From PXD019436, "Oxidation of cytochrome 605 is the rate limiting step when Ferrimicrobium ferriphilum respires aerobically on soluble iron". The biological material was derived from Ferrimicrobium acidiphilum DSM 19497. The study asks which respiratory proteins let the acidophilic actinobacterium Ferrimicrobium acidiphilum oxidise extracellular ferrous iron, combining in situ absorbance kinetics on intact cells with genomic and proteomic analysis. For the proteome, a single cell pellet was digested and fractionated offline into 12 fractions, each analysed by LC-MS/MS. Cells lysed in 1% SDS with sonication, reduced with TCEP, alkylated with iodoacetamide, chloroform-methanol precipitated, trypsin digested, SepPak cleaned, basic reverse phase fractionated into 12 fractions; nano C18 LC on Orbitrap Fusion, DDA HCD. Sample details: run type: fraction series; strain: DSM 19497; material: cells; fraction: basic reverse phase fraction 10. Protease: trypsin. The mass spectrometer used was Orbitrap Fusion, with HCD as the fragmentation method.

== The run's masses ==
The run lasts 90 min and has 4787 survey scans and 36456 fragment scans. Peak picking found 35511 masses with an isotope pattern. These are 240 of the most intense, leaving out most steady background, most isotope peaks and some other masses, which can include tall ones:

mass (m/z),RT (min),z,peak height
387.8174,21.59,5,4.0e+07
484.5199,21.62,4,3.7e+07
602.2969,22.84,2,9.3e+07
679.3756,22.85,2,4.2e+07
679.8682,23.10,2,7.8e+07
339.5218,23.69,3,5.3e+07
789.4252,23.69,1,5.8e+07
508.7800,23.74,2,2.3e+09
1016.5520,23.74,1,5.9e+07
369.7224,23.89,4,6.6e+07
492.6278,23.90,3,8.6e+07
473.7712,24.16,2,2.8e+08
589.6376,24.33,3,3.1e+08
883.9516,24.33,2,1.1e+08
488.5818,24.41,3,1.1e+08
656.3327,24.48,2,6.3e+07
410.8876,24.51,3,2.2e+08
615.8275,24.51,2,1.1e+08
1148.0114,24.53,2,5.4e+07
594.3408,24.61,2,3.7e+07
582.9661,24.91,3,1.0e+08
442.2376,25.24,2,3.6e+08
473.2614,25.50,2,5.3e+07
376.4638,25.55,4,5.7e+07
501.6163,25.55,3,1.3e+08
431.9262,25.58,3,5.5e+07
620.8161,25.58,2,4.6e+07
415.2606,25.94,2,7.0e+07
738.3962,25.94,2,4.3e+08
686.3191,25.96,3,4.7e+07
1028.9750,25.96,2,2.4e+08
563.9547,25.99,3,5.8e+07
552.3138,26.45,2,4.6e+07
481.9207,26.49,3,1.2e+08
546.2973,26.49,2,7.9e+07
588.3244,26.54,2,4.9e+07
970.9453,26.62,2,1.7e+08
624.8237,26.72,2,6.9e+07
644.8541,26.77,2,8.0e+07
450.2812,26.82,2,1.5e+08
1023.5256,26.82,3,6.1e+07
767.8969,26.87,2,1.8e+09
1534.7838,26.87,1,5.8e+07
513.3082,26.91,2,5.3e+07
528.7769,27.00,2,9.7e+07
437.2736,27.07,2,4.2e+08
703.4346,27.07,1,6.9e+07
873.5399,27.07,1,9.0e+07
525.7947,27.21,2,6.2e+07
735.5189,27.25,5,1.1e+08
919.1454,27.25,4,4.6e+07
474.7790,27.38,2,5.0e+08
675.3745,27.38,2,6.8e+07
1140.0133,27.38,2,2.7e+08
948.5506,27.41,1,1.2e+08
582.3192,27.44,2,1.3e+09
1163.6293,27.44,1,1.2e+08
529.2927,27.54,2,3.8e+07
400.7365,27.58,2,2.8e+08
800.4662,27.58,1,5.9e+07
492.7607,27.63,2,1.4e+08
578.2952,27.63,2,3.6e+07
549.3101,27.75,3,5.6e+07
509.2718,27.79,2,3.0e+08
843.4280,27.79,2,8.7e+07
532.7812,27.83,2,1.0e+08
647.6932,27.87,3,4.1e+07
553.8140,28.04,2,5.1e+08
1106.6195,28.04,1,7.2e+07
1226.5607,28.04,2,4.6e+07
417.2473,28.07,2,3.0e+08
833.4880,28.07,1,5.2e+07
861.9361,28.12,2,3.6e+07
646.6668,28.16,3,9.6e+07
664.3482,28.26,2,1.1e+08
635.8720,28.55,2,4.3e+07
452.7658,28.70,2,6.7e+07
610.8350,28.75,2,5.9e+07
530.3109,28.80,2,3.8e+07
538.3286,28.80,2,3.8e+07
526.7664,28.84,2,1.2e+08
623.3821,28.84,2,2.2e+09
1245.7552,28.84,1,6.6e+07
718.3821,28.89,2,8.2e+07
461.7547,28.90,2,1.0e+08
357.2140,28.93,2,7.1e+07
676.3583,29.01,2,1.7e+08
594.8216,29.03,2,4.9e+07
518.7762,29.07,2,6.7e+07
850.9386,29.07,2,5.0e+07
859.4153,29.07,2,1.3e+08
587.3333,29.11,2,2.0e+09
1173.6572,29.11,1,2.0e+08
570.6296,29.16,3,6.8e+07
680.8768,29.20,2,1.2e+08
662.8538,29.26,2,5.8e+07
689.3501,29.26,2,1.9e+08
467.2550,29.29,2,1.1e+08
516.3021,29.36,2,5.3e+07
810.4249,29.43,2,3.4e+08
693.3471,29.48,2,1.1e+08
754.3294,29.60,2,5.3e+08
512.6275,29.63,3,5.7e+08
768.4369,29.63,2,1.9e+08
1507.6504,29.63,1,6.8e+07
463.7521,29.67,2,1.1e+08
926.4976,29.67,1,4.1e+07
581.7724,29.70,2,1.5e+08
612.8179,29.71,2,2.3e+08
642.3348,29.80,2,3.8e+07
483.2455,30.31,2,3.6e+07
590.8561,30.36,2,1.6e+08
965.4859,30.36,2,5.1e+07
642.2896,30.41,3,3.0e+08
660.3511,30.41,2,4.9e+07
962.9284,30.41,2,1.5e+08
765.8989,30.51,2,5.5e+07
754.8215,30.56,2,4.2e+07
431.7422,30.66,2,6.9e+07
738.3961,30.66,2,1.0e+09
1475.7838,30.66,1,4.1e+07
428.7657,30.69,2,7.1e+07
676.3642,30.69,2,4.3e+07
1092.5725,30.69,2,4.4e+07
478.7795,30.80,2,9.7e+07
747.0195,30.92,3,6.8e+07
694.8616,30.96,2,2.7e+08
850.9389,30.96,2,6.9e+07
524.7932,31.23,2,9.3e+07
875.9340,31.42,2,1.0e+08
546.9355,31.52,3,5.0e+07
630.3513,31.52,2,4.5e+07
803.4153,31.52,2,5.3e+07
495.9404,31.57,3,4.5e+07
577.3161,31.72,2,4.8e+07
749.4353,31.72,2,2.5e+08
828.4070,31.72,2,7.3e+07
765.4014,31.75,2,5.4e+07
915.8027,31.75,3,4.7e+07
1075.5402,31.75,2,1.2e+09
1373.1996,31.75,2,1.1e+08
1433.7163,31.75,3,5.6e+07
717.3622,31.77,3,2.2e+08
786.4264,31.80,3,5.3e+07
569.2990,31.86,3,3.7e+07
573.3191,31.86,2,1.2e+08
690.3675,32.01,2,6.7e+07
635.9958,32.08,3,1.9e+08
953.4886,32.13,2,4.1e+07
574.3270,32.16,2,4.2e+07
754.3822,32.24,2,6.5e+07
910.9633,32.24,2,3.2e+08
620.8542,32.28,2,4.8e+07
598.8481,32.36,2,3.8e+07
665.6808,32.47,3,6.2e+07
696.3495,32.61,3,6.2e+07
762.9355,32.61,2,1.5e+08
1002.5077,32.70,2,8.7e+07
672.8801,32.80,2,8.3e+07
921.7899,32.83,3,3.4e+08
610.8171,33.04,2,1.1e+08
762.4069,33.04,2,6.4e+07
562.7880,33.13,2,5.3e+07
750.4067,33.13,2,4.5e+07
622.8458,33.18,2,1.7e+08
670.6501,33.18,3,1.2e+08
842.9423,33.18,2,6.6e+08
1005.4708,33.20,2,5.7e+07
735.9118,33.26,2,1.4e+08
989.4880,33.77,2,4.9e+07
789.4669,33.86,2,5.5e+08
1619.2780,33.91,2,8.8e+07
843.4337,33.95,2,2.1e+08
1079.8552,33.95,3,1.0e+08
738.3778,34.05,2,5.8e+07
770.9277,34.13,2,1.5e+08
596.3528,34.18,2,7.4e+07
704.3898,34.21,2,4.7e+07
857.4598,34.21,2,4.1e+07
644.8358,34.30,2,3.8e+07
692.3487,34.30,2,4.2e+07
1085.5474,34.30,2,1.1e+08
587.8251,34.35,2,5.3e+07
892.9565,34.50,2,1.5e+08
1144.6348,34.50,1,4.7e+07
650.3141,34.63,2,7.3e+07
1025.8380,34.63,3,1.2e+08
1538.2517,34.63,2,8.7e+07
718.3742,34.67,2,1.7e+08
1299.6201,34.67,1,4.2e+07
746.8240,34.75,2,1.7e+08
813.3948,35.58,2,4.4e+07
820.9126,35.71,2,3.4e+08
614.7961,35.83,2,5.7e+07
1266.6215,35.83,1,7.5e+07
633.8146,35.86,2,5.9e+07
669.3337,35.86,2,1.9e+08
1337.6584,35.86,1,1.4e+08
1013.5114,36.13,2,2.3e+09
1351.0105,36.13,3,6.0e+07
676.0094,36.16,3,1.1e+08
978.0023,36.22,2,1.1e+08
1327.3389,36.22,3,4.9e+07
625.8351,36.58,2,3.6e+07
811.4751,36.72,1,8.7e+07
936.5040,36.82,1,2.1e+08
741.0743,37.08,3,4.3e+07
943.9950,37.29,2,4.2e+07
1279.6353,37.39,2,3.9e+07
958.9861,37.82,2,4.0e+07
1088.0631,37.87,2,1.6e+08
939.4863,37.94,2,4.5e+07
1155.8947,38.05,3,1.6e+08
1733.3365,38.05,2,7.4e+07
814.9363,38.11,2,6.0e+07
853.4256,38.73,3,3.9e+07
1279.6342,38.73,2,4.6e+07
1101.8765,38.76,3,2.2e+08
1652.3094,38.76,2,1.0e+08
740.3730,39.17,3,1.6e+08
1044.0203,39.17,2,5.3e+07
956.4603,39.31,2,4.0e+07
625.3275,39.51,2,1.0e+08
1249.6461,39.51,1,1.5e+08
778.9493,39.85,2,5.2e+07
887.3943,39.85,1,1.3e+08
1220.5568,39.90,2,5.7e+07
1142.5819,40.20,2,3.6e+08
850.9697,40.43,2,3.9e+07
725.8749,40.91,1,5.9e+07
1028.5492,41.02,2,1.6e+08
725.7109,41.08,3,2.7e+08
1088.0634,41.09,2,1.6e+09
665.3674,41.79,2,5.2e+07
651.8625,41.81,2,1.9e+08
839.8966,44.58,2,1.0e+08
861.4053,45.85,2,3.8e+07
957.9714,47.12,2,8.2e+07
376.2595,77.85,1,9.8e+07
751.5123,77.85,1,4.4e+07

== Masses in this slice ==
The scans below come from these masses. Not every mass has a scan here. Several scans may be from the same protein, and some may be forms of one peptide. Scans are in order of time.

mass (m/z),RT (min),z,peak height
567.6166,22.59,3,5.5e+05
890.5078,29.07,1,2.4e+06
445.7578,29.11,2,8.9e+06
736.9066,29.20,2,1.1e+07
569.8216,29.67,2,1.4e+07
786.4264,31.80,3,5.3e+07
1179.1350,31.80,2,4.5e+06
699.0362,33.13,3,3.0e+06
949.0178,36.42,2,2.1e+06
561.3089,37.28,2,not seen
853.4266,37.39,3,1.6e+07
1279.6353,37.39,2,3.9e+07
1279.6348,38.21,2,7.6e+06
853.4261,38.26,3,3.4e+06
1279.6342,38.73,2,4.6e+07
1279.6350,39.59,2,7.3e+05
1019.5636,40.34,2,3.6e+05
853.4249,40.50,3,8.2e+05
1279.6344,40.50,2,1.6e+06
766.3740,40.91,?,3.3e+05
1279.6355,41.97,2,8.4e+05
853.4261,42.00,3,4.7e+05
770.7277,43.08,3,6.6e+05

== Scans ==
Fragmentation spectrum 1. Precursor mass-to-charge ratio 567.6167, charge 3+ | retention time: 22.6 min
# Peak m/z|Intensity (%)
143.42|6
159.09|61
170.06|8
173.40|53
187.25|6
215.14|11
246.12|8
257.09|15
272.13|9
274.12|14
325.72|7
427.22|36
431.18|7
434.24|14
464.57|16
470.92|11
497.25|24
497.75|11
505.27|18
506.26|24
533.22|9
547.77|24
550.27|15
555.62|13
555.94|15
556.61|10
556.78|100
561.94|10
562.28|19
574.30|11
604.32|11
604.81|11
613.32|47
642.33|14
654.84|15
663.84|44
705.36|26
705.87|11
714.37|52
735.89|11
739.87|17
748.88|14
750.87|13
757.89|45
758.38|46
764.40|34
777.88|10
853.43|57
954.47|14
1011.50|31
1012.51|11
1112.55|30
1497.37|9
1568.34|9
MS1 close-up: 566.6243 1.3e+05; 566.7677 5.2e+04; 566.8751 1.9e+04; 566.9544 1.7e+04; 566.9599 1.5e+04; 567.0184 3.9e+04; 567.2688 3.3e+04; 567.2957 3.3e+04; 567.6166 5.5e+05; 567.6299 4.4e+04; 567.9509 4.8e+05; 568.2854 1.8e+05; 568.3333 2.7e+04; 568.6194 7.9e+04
Interpreted peaks: y4 434.24; y5 +A 505.27; y6 +H 642.33; y8 +PN 853.43; y8^2 427.22; y9 +T 954.47; y10 +G 1011.50; y10^2 506.26; y11 +T 1112.55; y11^2 556.78; y12^2 +L 613.32; y13^2 +T 663.84; y14^2 +T 714.37; y15^2 +S 757.89; b2 +WS 274.12; y10-18^2 497.25; y10-17^2 497.75; y11-18^2 547.77; y12-18^2 604.32; y12-17^2 604.81; y13-18^2 654.84; y14-18^2 705.36; y15-18^2 748.88; a2 246.12; parent-17^3 561.94; int TL 215.14; Imm-W 159.09; parent-17^3 13C 562.28; y15^2 13C 758.38
Interpretation: WSTTLTGTPNHAGTTR
How sure: 99%

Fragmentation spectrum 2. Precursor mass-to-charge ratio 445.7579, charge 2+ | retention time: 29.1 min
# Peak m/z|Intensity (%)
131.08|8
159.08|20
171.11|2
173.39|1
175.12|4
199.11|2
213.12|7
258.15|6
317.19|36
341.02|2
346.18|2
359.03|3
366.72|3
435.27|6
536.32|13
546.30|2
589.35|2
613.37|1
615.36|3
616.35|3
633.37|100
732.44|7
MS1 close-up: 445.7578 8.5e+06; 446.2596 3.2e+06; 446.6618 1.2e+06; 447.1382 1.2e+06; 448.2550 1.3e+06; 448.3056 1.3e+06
Interpreted peaks: y1 +R 175.12; y3 +FL 435.27; y4 +T 536.32; y5 +P 633.37; y5^2 317.19; y6 +V 732.44; y6^2 366.72; b2 +SA 159.08; b3 +V 258.15; y5-18 615.36; y5-17 616.35; a2 131.08; int AV 171.11; int PT 199.11; int PTF 346.18
Interpretation: SAVPTFLR
How sure: 99%

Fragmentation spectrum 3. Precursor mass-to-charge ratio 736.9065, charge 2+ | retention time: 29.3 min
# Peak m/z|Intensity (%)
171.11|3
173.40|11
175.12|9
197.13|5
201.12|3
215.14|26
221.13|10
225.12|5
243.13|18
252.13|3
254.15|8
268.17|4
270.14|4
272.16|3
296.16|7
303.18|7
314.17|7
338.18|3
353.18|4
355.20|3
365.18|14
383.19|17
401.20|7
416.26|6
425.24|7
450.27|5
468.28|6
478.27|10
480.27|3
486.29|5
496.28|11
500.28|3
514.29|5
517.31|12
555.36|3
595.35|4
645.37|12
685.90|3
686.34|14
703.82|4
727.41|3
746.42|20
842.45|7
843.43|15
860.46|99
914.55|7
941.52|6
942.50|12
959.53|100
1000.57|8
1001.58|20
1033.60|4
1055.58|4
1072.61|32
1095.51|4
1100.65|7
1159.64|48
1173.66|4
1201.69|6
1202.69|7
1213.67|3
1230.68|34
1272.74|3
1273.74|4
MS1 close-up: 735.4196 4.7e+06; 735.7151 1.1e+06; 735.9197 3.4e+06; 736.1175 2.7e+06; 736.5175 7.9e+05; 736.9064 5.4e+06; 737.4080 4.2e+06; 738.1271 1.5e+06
Interpreted peaks: y1 +R 175.12; y2 +Q 303.18; y3 +I 416.26; y4 +T 517.31; y5 +Q 645.37; y6 +T 746.42; y7 +N 860.46; y8 +V 959.53; y8^2 480.27; y9 +L 1072.61; y10 +S 1159.64; y11 +A 1230.68; b2 +EL 243.13; b3 +A 314.17; b4 +S 401.20; b5 +L 514.29; y7-18 842.45; y7-17 843.43; y8-18 941.52; y8-17 942.50; y9-17 1055.58; b2-18 225.12; b3-18 296.16; b4-18 383.19; b5-18 496.28; b6-18 595.35; a2 215.14; a5 486.29; int SL 201.12; int LAS-18 254.15; int LAS 272.16
Interpretation: ELASLVNTQTIQR
How sure: 99%

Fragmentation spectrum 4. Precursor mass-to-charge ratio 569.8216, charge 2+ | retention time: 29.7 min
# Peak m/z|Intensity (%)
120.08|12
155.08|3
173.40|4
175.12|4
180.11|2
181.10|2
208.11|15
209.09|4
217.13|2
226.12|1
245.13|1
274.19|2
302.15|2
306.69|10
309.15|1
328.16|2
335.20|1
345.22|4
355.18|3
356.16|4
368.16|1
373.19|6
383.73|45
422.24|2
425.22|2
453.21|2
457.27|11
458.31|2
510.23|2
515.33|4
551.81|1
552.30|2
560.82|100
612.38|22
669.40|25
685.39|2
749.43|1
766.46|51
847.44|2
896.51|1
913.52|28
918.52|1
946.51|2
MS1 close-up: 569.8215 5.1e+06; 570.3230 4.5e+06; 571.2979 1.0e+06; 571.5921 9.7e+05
Interpreted peaks: y1 +R 175.12; y2 +V 274.19; y3 +A 345.22; y4 +L 458.31; y5 +G 515.33; y6 +P 612.38; y6^2 306.69; y7 +G 669.40; y7^2 335.20; y8 +P 766.46; y8^2 383.73; y9 +F 913.52; y9^2 457.27; b2 +QP 226.12; b3 +F 373.19; y8-17 749.43; b2-18 208.11; b2-17 209.09; b3-18 355.18; b3-17 356.16; b4-17 453.21; b5-17 510.23; b9-18 847.44; b10-18 946.51; parent-18^2 560.82; int PG 155.08; int PF-28 217.13; int PF 245.13; int FPG 302.15; int PGPG 309.15; int PGPGL 422.24; Imm-F 120.08
Interpretation: QPFPGPGLAVR
How sure: 99%

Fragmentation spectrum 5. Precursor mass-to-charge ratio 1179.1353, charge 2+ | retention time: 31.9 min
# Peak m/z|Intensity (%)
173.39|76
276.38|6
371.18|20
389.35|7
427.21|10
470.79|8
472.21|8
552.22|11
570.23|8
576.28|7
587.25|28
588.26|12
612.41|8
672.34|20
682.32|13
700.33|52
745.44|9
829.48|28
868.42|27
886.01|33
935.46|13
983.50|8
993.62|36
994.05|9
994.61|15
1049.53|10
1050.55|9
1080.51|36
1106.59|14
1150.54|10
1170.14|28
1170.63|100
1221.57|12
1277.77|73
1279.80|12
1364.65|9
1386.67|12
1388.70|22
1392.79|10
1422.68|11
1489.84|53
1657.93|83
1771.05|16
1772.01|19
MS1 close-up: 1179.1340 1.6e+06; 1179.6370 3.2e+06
Interpreted peaks: y6 612.41; y9 +PQR 993.62; y12 +GQV 1277.77; y13 +N[Deamidated] 1392.79; y14 +P 1489.84; y14^2 745.44; y16 +PA 1657.93; y16^2 829.48; y17 +L 1771.05; y17^2 886.01; y19^2 +TD 994.05; b3 +C[Carbamidomethyl]PL 371.18; b5 +TD 587.25; b6 +L 700.33; b8 +PA 868.42; b10 +PN[Deamidated] 1080.51; b13 +GQV 1364.65; b20^2 1049.53; b6-18 682.32; a6 672.34; parent-18^2 1170.14; parent-17^2 1170.63
Interpretation: C[Carbamidomethyl]PLTDLPAPN[Deamidated]GQVPQRPALAIK
How sure: 90%

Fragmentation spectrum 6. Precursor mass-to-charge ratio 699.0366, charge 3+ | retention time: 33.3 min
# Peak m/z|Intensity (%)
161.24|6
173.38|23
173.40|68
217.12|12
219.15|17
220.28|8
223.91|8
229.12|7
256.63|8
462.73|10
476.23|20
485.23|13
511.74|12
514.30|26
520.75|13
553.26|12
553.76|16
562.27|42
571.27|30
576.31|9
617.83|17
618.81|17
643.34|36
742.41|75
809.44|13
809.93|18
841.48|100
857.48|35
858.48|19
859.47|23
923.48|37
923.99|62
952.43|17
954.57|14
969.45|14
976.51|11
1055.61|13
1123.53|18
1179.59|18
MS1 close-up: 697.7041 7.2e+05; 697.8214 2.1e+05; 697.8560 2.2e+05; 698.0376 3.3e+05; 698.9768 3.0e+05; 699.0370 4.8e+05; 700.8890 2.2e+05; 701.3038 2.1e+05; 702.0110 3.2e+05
Interpreted peaks: y4 514.30; y5 +E 643.34; y6 +V 742.41; y7 +V 841.48; y8 +I 954.57; y9 +T 1055.61; b10 969.45; b10^2 485.23; b11^2 +A 520.75; b12^2 +T 571.27; b10-17 952.43; b10-18^2 476.23; b11-18^2 511.74; b12-18 1123.53; b12-18^2 562.27; b13-18^2 618.81; int VE 229.12
Interpretation: QTGGHGQFGVATIVVEPLER
How sure: 90%

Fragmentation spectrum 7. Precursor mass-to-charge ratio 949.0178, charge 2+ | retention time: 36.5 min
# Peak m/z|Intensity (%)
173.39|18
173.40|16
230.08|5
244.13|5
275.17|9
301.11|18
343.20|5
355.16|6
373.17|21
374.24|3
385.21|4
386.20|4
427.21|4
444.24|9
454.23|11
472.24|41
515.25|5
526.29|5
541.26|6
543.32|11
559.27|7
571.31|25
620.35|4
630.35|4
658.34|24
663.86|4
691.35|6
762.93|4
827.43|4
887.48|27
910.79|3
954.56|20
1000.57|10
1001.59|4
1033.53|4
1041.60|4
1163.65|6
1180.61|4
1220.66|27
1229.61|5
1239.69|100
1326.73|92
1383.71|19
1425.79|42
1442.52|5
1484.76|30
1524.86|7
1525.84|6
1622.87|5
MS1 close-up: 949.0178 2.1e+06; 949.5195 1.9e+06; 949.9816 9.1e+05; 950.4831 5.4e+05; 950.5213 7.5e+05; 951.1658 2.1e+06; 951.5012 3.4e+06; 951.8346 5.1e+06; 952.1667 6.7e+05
Interpreted peaks: y3 +GAK 275.17; y4 +V 374.24; y10 954.56; y11 +S 1041.60; y13 +PT 1239.69; y13^2 620.35; y14 +S 1326.73; y14^2 663.86; y15 +V 1425.79; y16 +V 1524.86; y16^2 762.93; b3 +SGV 244.13; b4 +E 373.17; b5 +V 472.24; b6 +V 571.31; b7 +S 658.34; b17 1622.87; b4-18 355.16; b5-18 454.23; a5 444.24; a6 543.32; a7 630.35; int GVEV 385.21
Interpretation: SGVEVVSPTSPLGQ[Deamidated]ALVGAK
How sure: 80%

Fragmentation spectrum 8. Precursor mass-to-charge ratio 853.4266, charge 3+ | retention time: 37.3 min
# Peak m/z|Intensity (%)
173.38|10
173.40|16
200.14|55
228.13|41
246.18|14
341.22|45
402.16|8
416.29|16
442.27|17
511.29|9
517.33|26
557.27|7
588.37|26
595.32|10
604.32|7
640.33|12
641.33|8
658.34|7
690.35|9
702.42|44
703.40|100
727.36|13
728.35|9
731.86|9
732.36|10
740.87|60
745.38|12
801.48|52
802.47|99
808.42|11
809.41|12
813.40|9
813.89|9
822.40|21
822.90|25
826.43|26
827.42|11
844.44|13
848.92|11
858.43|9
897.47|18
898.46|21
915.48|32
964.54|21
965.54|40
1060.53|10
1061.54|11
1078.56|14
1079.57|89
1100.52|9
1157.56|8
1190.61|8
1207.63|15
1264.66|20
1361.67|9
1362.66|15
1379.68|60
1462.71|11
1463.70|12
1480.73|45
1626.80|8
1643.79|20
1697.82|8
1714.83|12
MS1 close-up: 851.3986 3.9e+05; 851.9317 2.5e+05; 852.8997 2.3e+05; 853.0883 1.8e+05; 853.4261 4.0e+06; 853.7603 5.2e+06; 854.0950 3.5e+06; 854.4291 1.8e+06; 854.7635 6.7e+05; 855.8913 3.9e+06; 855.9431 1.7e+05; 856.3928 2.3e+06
Interpreted peaks: y2 +VK 246.18; y4 +GL 416.29; y5 +T 517.33; y6 +A 588.37; y7 +N 702.42; y8 +V 801.48; y9 +Y 964.54; y10 +N[Deamidated] 1079.57; y11 +Q 1207.63; y11^2 604.32; y12 +G 1264.66; y13 +N[Deamidated] 1379.68; y13^2 690.35; y14 +T 1480.73; y14^2 740.87; y15 +Y 1643.79; y15^2 822.40; y16 +A 1714.83; b2 +NL 228.13; b3 +L 341.22; b4 +T 442.27; b6 +SE 658.34; b7 +S 745.38; b8 +V 844.44; b9 +A 915.48; y11-17 1190.61; y11-18^2 595.32; y13-18 1361.67; y13-17 1362.66; y14-18 1462.71; y14-17 1463.70; y14-18^2 731.86; y14-17^2 732.36; y15-18^2 813.40; y15-17^2 813.89; y16-17 1697.82; y16-18^2 848.92; y21-18^2 1100.52; y22-17^2 1157.56; b5-18 511.29; b6-18 640.33; b7-18 727.36; b7-17 728.35; b8-18 826.43; b8-17 827.42; b9-18 897.47; b9-17 898.46; b10-18 1060.53; a2 200.14; int TN[Deamidated]GQ 402.16; y15^2 13C 822.90; b10-18 13C 1061.54
Interpretation: NLLTSESVAYTN[Deamidated]GQN[Deamidated]YVNATGLVK
How sure: 75%
Other possibilities: NLLTSESVAYTN[Deamidated]GQNYVN[Deamidated]ATGLVK - 20%
The fragments leave the site open.

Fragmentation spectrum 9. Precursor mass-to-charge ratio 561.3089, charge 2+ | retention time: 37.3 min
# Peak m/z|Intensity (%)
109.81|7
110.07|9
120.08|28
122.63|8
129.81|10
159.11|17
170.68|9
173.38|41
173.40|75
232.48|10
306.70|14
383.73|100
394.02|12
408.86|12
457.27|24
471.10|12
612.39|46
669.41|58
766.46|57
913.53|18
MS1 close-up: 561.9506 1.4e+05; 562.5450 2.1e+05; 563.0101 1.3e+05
Compared with scan 4, this peptide measures about 17.03 Da lighter. Shared peaks include scan 4's y6, y6^2, y7, y8, y8^2, y9 and y9^2.
Interpreted peaks: y6 612.39; y6^2 306.70; y7 +G 669.41; y8 +P 766.46; y8^2 383.73; y9 +F 913.53; y9^2 457.27; Imm-F 120.08
Interpretation: [Gln->pyro-Glu]-QPFPGPGLAVR
How sure: 90%

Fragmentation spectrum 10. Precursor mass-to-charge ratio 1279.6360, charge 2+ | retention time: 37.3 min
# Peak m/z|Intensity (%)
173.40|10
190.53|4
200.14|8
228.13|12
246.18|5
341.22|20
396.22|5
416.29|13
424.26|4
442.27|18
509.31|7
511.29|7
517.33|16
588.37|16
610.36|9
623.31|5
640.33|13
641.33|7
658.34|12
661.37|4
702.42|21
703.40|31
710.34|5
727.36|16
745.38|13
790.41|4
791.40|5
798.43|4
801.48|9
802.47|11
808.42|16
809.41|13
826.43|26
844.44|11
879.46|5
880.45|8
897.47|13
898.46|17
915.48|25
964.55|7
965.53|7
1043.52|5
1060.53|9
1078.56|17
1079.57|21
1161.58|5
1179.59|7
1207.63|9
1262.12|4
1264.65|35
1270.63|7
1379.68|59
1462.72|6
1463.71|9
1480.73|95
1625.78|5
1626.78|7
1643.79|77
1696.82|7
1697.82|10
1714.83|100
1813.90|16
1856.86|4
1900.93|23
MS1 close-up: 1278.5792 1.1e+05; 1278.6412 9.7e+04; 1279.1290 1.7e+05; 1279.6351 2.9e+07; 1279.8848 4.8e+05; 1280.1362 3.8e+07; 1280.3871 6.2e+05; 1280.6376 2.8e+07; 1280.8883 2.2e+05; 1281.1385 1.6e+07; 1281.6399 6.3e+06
Interpreted peaks: y2 +VK 246.18; y4 +GL 416.29; y5 +T 517.33; y6 +A 588.37; y7 +N 702.42; y8 +V 801.48; y9 +Y 964.55; y10 +N[Deamidated] 1079.57; y11 +Q 1207.63; y12 +G 1264.65; y13 +N[Deamidated] 1379.68; y14 +T 1480.73; y15 +Y 1643.79; y16 +A 1714.83; y17 +V 1813.90; y18 +S 1900.93; b2 +NL 228.13; b3 +L 341.22; b4 +T 442.27; b6 +SE 658.34; b7 +S 745.38; b8 +V 844.44; b9 +A 915.48; b11 +YT 1179.59; b17 1856.86; y14-18 1462.72; y14-17 1463.71; y15-18 1625.78; y15-17 1626.78; y16-18 1696.82; y16-17 1697.82; b4-18 424.26; b5-18 511.29; b6-18 640.33; b7-18 727.36; b8-18 826.43; b9-18 897.47; b9-17 898.46; b10-18 1060.53; b11-18 1161.58; a2 200.14; parent-18^2 1270.63
Interpretation: NLLTSESVAYTN[Deamidated]GQN[Deamidated]YVNATGLVK
How sure: 65%
Other possibilities: NLLTSESVAYTN[Deamidated]GQNYVN[Deamidated]ATGLVK - 30%
The fragments leave the site open.

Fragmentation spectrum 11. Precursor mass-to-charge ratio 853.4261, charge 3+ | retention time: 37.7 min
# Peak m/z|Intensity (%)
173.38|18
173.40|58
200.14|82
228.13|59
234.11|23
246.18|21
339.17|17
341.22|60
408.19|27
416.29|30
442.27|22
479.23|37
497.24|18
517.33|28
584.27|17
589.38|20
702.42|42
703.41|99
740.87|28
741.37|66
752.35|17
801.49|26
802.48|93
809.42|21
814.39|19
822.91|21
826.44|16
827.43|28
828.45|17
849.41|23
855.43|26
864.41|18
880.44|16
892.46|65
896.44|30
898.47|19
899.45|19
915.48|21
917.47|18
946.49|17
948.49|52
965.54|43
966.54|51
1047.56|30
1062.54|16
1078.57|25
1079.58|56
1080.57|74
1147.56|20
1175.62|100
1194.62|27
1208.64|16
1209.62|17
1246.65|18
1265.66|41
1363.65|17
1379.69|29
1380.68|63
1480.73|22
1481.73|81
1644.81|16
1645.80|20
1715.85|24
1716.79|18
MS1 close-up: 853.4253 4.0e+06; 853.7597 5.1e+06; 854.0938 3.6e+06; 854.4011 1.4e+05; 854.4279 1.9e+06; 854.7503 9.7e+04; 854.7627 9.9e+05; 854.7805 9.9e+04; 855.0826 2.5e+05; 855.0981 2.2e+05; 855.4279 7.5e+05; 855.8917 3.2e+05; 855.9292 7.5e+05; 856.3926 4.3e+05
Interpreted peaks: y2 +VK 246.18; y4 +GL 416.29; y5 +T 517.33; y7 +N[Deamidated]A 703.41; y8 +V 802.48; y9 +Y 965.54; y10 +N 1079.58; y13 +N[Deamidated]GQ 1379.69; y14 +T 1480.73; y14^2 740.87; b2 +NL 228.13; b3 +L 341.22; b4 +T 442.27; b9 915.48; y9-17 948.49; y10-17 1062.54; y12-18 1246.65; y16-17^2 849.41; b8-18 826.44; b9-17 898.47; a2 200.14; y9 13C 966.54; y10 13C 1080.57
Interpretation: NLLTSESVAYTN[Deamidated]GQNYVN[Deamidated]ATGLVK
How sure: 60%
Other possibilities: NLLTSESVAYTNGQ[Deamidated]NYVN[Deamidated]ATGLVK - 30%; NLLTSESVAYTNGQN[Deamidated]YVN[Deamidated]ATGLVK - 5%
The fragments leave the site open.

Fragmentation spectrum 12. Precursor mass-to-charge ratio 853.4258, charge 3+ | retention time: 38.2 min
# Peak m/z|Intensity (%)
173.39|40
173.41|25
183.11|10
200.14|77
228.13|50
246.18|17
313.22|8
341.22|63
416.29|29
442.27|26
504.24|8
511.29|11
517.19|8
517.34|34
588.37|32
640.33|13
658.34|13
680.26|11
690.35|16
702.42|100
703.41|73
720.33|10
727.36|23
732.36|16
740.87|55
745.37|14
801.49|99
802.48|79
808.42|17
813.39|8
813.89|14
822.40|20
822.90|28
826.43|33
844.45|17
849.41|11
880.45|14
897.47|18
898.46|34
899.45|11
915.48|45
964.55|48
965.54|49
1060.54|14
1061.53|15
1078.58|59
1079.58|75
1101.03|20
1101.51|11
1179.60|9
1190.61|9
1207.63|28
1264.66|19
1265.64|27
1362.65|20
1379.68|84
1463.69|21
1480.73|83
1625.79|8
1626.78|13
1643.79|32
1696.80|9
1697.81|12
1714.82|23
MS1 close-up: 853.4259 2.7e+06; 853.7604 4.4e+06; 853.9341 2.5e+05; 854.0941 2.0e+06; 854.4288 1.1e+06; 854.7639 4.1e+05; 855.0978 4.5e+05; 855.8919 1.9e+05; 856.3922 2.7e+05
Interpreted peaks: y2 +VK 246.18; y4 +GL 416.29; y5 +T 517.34; y6 +A 588.37; y7 +N 702.42; y8 +V 801.49; y9 +Y 964.55; y10 +N[Deamidated] 1079.58; y11 +Q 1207.63; y12 +G 1264.66; y13 +N[Deamidated] 1379.68; y13^2 690.35; y14 +T 1480.73; y14^2 740.87; y15 +Y 1643.79; y15^2 822.40; y16 +A 1714.82; b2 +NL 228.13; b3 +L 341.22; b4 +T 442.27; b6 +SE 658.34; b7 +S 745.37; b8 +V 844.45; b9 +A 915.48; b11 +YT 1179.60; y11-17 1190.61; y13-17 1362.65; y14-17 1463.69; y14-17^2 732.36; y15-18 1625.79; y15-17 1626.78; y15-18^2 813.39; y15-17^2 813.89; y16-17 1697.81; y16-17^2 849.41; y21-17^2 1101.03; b5-18 511.29; b6-18 640.33; b7-18 727.36; b8-18 826.43; b9-18 897.47; b9-17 898.46; b10-18 1060.54; a2 200.14; a3 313.22; y15^2 13C 822.90
Interpretation: NLLTSESVAYTN[Deamidated]GQN[Deamidated]YVNATGLVK
How sure: 65%
Other possibilities: NLLTSESVAYTN[Deamidated]GQ[Deamidated]NYVNATGLVK - 15%; NLLTSESVAYTNGQ[Deamidated]N[Deamidated]YVNATGLVK - 5%
The fragments leave the site open.

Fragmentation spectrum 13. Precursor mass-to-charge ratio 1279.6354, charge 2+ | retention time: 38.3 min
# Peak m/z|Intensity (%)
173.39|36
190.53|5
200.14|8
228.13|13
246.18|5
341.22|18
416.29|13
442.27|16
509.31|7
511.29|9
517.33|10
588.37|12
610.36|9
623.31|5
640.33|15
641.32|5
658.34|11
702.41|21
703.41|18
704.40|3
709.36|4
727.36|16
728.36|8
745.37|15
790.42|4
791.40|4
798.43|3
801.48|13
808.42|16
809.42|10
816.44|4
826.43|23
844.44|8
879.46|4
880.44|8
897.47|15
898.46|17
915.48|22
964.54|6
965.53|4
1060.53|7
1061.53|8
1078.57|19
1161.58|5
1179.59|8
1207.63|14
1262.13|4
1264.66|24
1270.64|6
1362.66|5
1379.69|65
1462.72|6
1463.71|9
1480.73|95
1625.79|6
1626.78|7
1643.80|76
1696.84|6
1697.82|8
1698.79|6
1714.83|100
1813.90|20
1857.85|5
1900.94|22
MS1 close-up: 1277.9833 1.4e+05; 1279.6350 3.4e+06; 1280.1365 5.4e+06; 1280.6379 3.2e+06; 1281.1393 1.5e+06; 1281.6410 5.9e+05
Interpreted peaks: y2 +VK 246.18; y4 +GL 416.29; y5 +T 517.33; y6 +A 588.37; y7 +N 702.41; y8 +V 801.48; y9 +Y 964.54; y11 +Q[Deamidated]N 1207.63; y12 +G 1264.66; y13 +N[Deamidated] 1379.69; y14 +T 1480.73; y15 +Y 1643.80; y16 +A 1714.83; y17 +V 1813.90; y18 +S 1900.94; b2 +NL 228.13; b3 +L 341.22; b4 +T 442.27; b6 +SE 658.34; b7 +S 745.37; b8 +V 844.44; b9 +A 915.48; b11 +YT 1179.59; y13-17 1362.66; y14-18 1462.72; y14-17 1463.71; y15-18 1625.79; y15-17 1626.78; y16-18 1696.84; y16-17 1697.82; b5-18 511.29; b6-18 640.33; b7-18 727.36; b8-18 826.43; b9-18 897.47; b9-17 898.46; b10-18 1060.53; b10-17 1061.53; b11-18 1161.58; a2 200.14; a8 816.44; parent-18^2 1270.64
Interpretation: NLLTSESVAYTN[Deamidated]GQ[Deamidated]NYVNATGLVK
How sure: 55%
Other possibilities: NLLTSESVAYTN[Deamidated]GQN[Deamidated]YVNATGLVK - 40%
The fragments leave the site open.

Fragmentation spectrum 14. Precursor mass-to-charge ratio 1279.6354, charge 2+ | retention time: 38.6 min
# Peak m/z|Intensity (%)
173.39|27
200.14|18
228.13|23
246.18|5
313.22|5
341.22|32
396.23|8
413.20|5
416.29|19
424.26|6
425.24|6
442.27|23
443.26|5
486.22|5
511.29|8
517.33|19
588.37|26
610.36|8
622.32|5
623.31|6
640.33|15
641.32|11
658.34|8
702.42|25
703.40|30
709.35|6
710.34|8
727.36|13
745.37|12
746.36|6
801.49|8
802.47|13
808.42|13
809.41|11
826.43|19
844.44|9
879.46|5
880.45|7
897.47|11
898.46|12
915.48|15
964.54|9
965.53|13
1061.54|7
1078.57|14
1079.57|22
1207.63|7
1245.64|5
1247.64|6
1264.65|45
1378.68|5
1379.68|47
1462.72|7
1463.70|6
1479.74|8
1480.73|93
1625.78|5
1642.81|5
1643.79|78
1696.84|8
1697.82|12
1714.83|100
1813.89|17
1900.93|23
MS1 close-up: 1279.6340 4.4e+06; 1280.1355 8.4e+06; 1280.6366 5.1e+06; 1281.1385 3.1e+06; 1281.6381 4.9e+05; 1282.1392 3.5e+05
Interpreted peaks: y2 +VK 246.18; y4 +GL 416.29; y5 +T 517.33; y6 +A 588.37; y7 +N[Deamidated] 703.40; y8 +V 802.47; y9 +Y 965.53; y10 +N 1079.57; y11 +Q 1207.63; y12 +G 1264.65; y13 +N[Deamidated] 1379.68; y14 +T 1480.73; y15 +Y 1643.79; y16 +A 1714.83; y17 +V 1813.89; y18 +S 1900.93; b2 +NL 228.13; b3 +L 341.22; b4 +T 442.27; b6 +SE 658.34; b7 +S 745.37; b8 +V 844.44; b9 +A 915.48; y12-17 1247.64; y14-18 1462.72; y14-17 1463.70; y15-18 1625.78; b4-18 424.26; b4-17 425.24; b5-18 511.29; b6-18 640.33; b7-18 727.36; b8-18 826.43; b9-18 897.47; a2 200.14; a3 313.22
Interpretation: NLLTSESVAYTN[Deamidated]GQNYVN[Deamidated]ATGLVK
How sure: 80%
Other possibilities: NLLTSESVAYTN[Deamidated]GQN[Deamidated]YVNATGLVK - 10%
The fragments leave the site open.

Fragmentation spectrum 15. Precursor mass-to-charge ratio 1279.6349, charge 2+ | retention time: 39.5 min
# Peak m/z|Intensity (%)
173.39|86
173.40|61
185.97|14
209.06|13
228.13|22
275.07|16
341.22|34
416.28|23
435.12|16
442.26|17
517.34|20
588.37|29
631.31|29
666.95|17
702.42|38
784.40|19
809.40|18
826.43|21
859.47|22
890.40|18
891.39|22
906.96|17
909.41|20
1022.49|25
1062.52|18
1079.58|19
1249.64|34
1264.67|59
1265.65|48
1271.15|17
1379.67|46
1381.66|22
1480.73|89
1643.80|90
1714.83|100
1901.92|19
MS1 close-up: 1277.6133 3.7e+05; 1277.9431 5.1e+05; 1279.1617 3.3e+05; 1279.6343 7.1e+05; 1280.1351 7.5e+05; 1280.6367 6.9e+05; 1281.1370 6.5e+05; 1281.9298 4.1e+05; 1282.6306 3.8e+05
Interpreted peaks: y4 416.28; y5 +T 517.34; y6 +A 588.37; y7 +N 702.42; y10 +N[Deamidated]YV 1079.58; y12 +GQ 1264.67; y13 +N[Deamidated] 1379.67; y14 +T 1480.73; y15 +Y 1643.80; y16 +A 1714.83; b2 +NL 228.13; b3 +L 341.22; b4 +T 442.26; b8-18 826.43; parent-17^2 1271.15
Interpretation: NLLTSESVAYTN[Deamidated]GQN[Deamidated]YVNATGLVK
How sure: 80%
Other possibilities: NLLTSESVAYTNGQ[Deamidated]N[Deamidated]YVNATGLVK - 10%; NLLTSESVAYTN[Deamidated]GQ[Deamidated]NYVNATGLVK - 5%
The fragments leave the site open.

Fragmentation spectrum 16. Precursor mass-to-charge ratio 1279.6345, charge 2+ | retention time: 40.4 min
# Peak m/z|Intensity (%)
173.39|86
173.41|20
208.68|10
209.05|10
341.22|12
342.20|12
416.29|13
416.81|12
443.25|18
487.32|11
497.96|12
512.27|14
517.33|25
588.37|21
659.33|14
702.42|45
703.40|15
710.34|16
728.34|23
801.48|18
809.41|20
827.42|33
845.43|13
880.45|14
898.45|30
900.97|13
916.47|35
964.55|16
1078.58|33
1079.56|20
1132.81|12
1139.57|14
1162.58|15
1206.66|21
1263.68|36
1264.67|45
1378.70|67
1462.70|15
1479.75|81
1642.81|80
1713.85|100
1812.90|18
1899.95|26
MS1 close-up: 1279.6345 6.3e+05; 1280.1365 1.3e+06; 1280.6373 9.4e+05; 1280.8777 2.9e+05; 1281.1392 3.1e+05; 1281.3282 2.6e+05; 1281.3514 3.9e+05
Interpreted peaks: y4 416.29; y5 +T 517.33; y6 +A 588.37; y7 +N 702.42; y8 +V 801.48; y9 +Y 964.55; y10 +N 1078.58; y11 +Q 1206.66; y12 +G 1263.68; y13 +N[Deamidated] 1378.70; y14 +T 1479.75; y15 +Y 1642.81; y16 +A 1713.85; y17 +V 1812.90; y18 +S 1899.95; b3 +N[Deamidated]LL 342.20; b4 +T 443.25; b6 +SE 659.33; b8 +SV 845.43; b9 +A 916.47; b5-18 512.27; b7-18 728.34; b8-18 827.42; b9-18 898.45; b11-18 1162.58; b14-18 1462.70; y12 13C 1264.67
Interpretation: N[Deamidated]LLTSESVAYTN[Deamidated]GQNYVNATGLVK
How sure: 95%

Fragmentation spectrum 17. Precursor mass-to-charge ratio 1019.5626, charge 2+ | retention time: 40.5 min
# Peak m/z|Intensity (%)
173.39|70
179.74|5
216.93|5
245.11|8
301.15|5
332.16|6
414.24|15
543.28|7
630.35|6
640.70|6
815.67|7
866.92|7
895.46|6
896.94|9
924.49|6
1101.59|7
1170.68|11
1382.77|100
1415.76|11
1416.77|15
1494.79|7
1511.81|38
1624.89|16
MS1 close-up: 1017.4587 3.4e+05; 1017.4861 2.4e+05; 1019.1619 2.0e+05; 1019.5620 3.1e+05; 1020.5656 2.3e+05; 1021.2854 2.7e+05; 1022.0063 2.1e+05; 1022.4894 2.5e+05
Interpreted peaks: y6 630.35; y12 1170.68; y14 +PD 1382.77; y15 +E 1511.81; y16 +I 1624.89; b4 301.15; b5 +L 414.24; y15-17 1494.79
Interpretation: ASAALIEPDGTAVIVGGDLLR
How sure: 90%

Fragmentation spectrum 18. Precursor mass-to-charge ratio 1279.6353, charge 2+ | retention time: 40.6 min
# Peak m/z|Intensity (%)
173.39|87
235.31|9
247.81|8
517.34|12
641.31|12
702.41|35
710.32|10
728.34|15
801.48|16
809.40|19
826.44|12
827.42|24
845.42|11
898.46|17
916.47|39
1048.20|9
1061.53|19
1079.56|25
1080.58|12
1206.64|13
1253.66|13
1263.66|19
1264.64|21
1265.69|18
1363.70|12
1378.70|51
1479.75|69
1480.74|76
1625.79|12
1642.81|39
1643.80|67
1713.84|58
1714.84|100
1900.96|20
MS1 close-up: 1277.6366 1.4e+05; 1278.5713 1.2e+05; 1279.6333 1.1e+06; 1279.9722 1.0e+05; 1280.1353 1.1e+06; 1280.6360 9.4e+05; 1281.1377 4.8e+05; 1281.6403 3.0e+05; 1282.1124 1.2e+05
Same precursor as scan 16 and at about the same time. The peaks in common include scan 16's y7, y8, y11, y12, y13, y14, y15 and y16.
Interpreted peaks: y5 517.34; y7 +NA 702.41; y8 +V 801.48; y11 +QNY 1206.64; y12 +G 1263.66; y13 +N[Deamidated] 1378.70; y14 +T 1479.75; y15 +Y 1642.81; y16 +A 1713.84; b8 845.42; b9 +A 916.47; y15-17 1625.79; b6-18 641.31; b7-18 728.34; b8-18 827.42; b9-18 898.46; b10-18 1061.53; y15 13C 1643.80; y16 13C 1714.84
Interpretation: N[Deamidated]LLTSESVAYTN[Deamidated]GQNYVNATGLVK
How sure: 80%
Other possibilities: N[Deamidated]LLTSESVAYTNGQN[Deamidated]YVNATGLVK - 10%
The fragments leave the site open.

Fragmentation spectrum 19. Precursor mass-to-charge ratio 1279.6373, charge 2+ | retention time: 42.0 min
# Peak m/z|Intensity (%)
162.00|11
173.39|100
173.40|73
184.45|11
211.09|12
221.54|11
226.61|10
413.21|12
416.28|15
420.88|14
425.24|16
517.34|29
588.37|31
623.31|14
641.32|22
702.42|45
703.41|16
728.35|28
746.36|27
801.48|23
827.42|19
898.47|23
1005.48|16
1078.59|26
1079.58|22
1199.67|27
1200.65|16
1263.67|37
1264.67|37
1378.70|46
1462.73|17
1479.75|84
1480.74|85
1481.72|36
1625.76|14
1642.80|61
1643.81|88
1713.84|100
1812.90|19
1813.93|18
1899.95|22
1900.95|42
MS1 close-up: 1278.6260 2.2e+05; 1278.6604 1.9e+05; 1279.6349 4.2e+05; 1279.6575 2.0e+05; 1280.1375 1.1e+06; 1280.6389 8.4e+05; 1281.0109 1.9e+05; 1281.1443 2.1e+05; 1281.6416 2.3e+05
The same precursor as scan 16, but 2 min later. The peaks in common include scan 16's y10, y12, y13, y14, y15, y16, y17 and y18.
Interpreted peaks: y5 517.34; y6 +A 588.37; y7 +N 702.42; y8 +V 801.48; y10 +NY 1078.59; y12 +GQ 1263.67; y13 +N[Deamidated] 1378.70; y14 +T 1479.75; y15 +Y 1642.80; y16 +A 1713.84; y17 +V 1812.90; y18 +S 1899.95; b7 746.36; y14-17 1462.73; y15-17 1625.76; b4-18 425.24; b6-18 641.32; b7-18 728.35; b8-18 827.42; b9-18 898.47; y12 13C 1264.67; y14 13C 1480.74; y15 13C 1643.81; y18 13C 1900.95
Interpretation: N[Deamidated]LLTSESVAYTN[Deamidated]GQNYVNATGLVK
How sure: 85%
Other possibilities: N[Deamidated]LLTSESVAYTNGQ[Deamidated]NYVNATGLVK - 10%
The fragments leave the site open.

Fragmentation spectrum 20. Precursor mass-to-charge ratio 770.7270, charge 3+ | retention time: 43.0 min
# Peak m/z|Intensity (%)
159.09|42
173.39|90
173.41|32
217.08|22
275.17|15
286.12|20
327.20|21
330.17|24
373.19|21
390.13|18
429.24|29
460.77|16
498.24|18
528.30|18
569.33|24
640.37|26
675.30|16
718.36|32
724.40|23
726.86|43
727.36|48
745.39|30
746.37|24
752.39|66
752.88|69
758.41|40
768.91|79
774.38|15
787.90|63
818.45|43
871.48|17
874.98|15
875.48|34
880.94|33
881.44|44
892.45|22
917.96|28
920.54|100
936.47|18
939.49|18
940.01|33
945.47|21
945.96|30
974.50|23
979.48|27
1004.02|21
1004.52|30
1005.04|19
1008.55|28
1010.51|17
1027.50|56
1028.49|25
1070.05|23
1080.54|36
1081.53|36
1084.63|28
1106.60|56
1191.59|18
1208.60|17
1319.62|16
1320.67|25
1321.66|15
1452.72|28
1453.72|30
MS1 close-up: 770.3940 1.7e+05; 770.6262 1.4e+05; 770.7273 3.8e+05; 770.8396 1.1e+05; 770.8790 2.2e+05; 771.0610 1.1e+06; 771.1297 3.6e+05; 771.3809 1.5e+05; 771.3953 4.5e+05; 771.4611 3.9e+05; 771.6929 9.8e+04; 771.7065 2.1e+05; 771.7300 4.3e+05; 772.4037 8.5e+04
Interpreted peaks: none
Interpretation: none found

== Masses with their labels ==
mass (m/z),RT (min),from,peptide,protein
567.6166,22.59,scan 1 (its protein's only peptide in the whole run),WSTTLTGTPNHAGTTR,amaB (rests on one peptide)
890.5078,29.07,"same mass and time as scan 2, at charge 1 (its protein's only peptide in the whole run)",SAVPTFLR,ftsX (rests on one peptide)
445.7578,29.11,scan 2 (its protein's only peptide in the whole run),SAVPTFLR,ftsX (rests on one peptide)
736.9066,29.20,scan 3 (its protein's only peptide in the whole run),ELASLVNTQTIQR,purC1 (rests on one peptide)
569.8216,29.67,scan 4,QPFPGPGLAVR,guaA
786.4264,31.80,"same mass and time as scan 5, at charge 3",C[Carbamidomethyl]PLTDLPAPN[Deamidated]GQVPQRPALAIK,yerB
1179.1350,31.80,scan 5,C[Carbamidomethyl]PLTDLPAPN[Deamidated]GQVPQRPALAIK,yerB
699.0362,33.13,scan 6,QTGGHGQFGVATIVVEPLER,fusA1
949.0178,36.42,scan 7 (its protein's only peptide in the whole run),SGVEVVSPTSPLGQ[Deamidated]ALVGAK (uncertain),"greA, if the peptide is right (rests on one peptide)"
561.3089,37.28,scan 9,[Gln->pyro-Glu]-QPFPGPGLAVR,guaA
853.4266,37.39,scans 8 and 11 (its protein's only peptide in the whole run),NLLTSESVAYTN[Deamidated]GQN[Deamidated]YVNATGLVK (site uncertain),epsG (rests on one peptide)
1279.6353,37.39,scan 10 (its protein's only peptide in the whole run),NLLTSESVAYTN[Deamidated]GQN[Deamidated]YVNATGLVK (site uncertain),epsG (rests on one peptide)
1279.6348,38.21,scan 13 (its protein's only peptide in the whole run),NLLTSESVAYTN[Deamidated]GQ[Deamidated]NYVNATGLVK (site uncertain),epsG (rests on one peptide)
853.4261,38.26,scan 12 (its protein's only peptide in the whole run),NLLTSESVAYTN[Deamidated]GQN[Deamidated]YVNATGLVK (site uncertain),epsG (rests on one peptide)
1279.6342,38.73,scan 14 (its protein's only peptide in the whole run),NLLTSESVAYTN[Deamidated]GQNYVN[Deamidated]ATGLVK (site uncertain),epsG (rests on one peptide)
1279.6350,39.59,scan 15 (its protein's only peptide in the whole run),NLLTSESVAYTN[Deamidated]GQN[Deamidated]YVNATGLVK (site uncertain),epsG (rests on one peptide)
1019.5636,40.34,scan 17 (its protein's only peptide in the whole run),ASAALIEPDGTAVIVGGDLLR,ilvX1 (rests on one peptide)
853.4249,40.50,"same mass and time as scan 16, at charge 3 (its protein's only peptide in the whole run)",N[Deamidated]LLTSESVAYTN[Deamidated]GQNYVNATGLVK,epsG (rests on one peptide)
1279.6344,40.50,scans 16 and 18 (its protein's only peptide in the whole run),N[Deamidated]LLTSESVAYTN[Deamidated]GQNYVNATGLVK,epsG (rests on one peptide)
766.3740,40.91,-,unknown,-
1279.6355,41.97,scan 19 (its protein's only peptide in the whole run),N[Deamidated]LLTSESVAYTN[Deamidated]GQNYVNATGLVK (site uncertain),epsG (rests on one peptide)
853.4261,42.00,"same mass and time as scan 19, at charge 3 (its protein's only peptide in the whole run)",N[Deamidated]LLTSESVAYTN[Deamidated]GQNYVNATGLVK (site uncertain),epsG (rests on one peptide)
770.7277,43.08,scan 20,unknown,-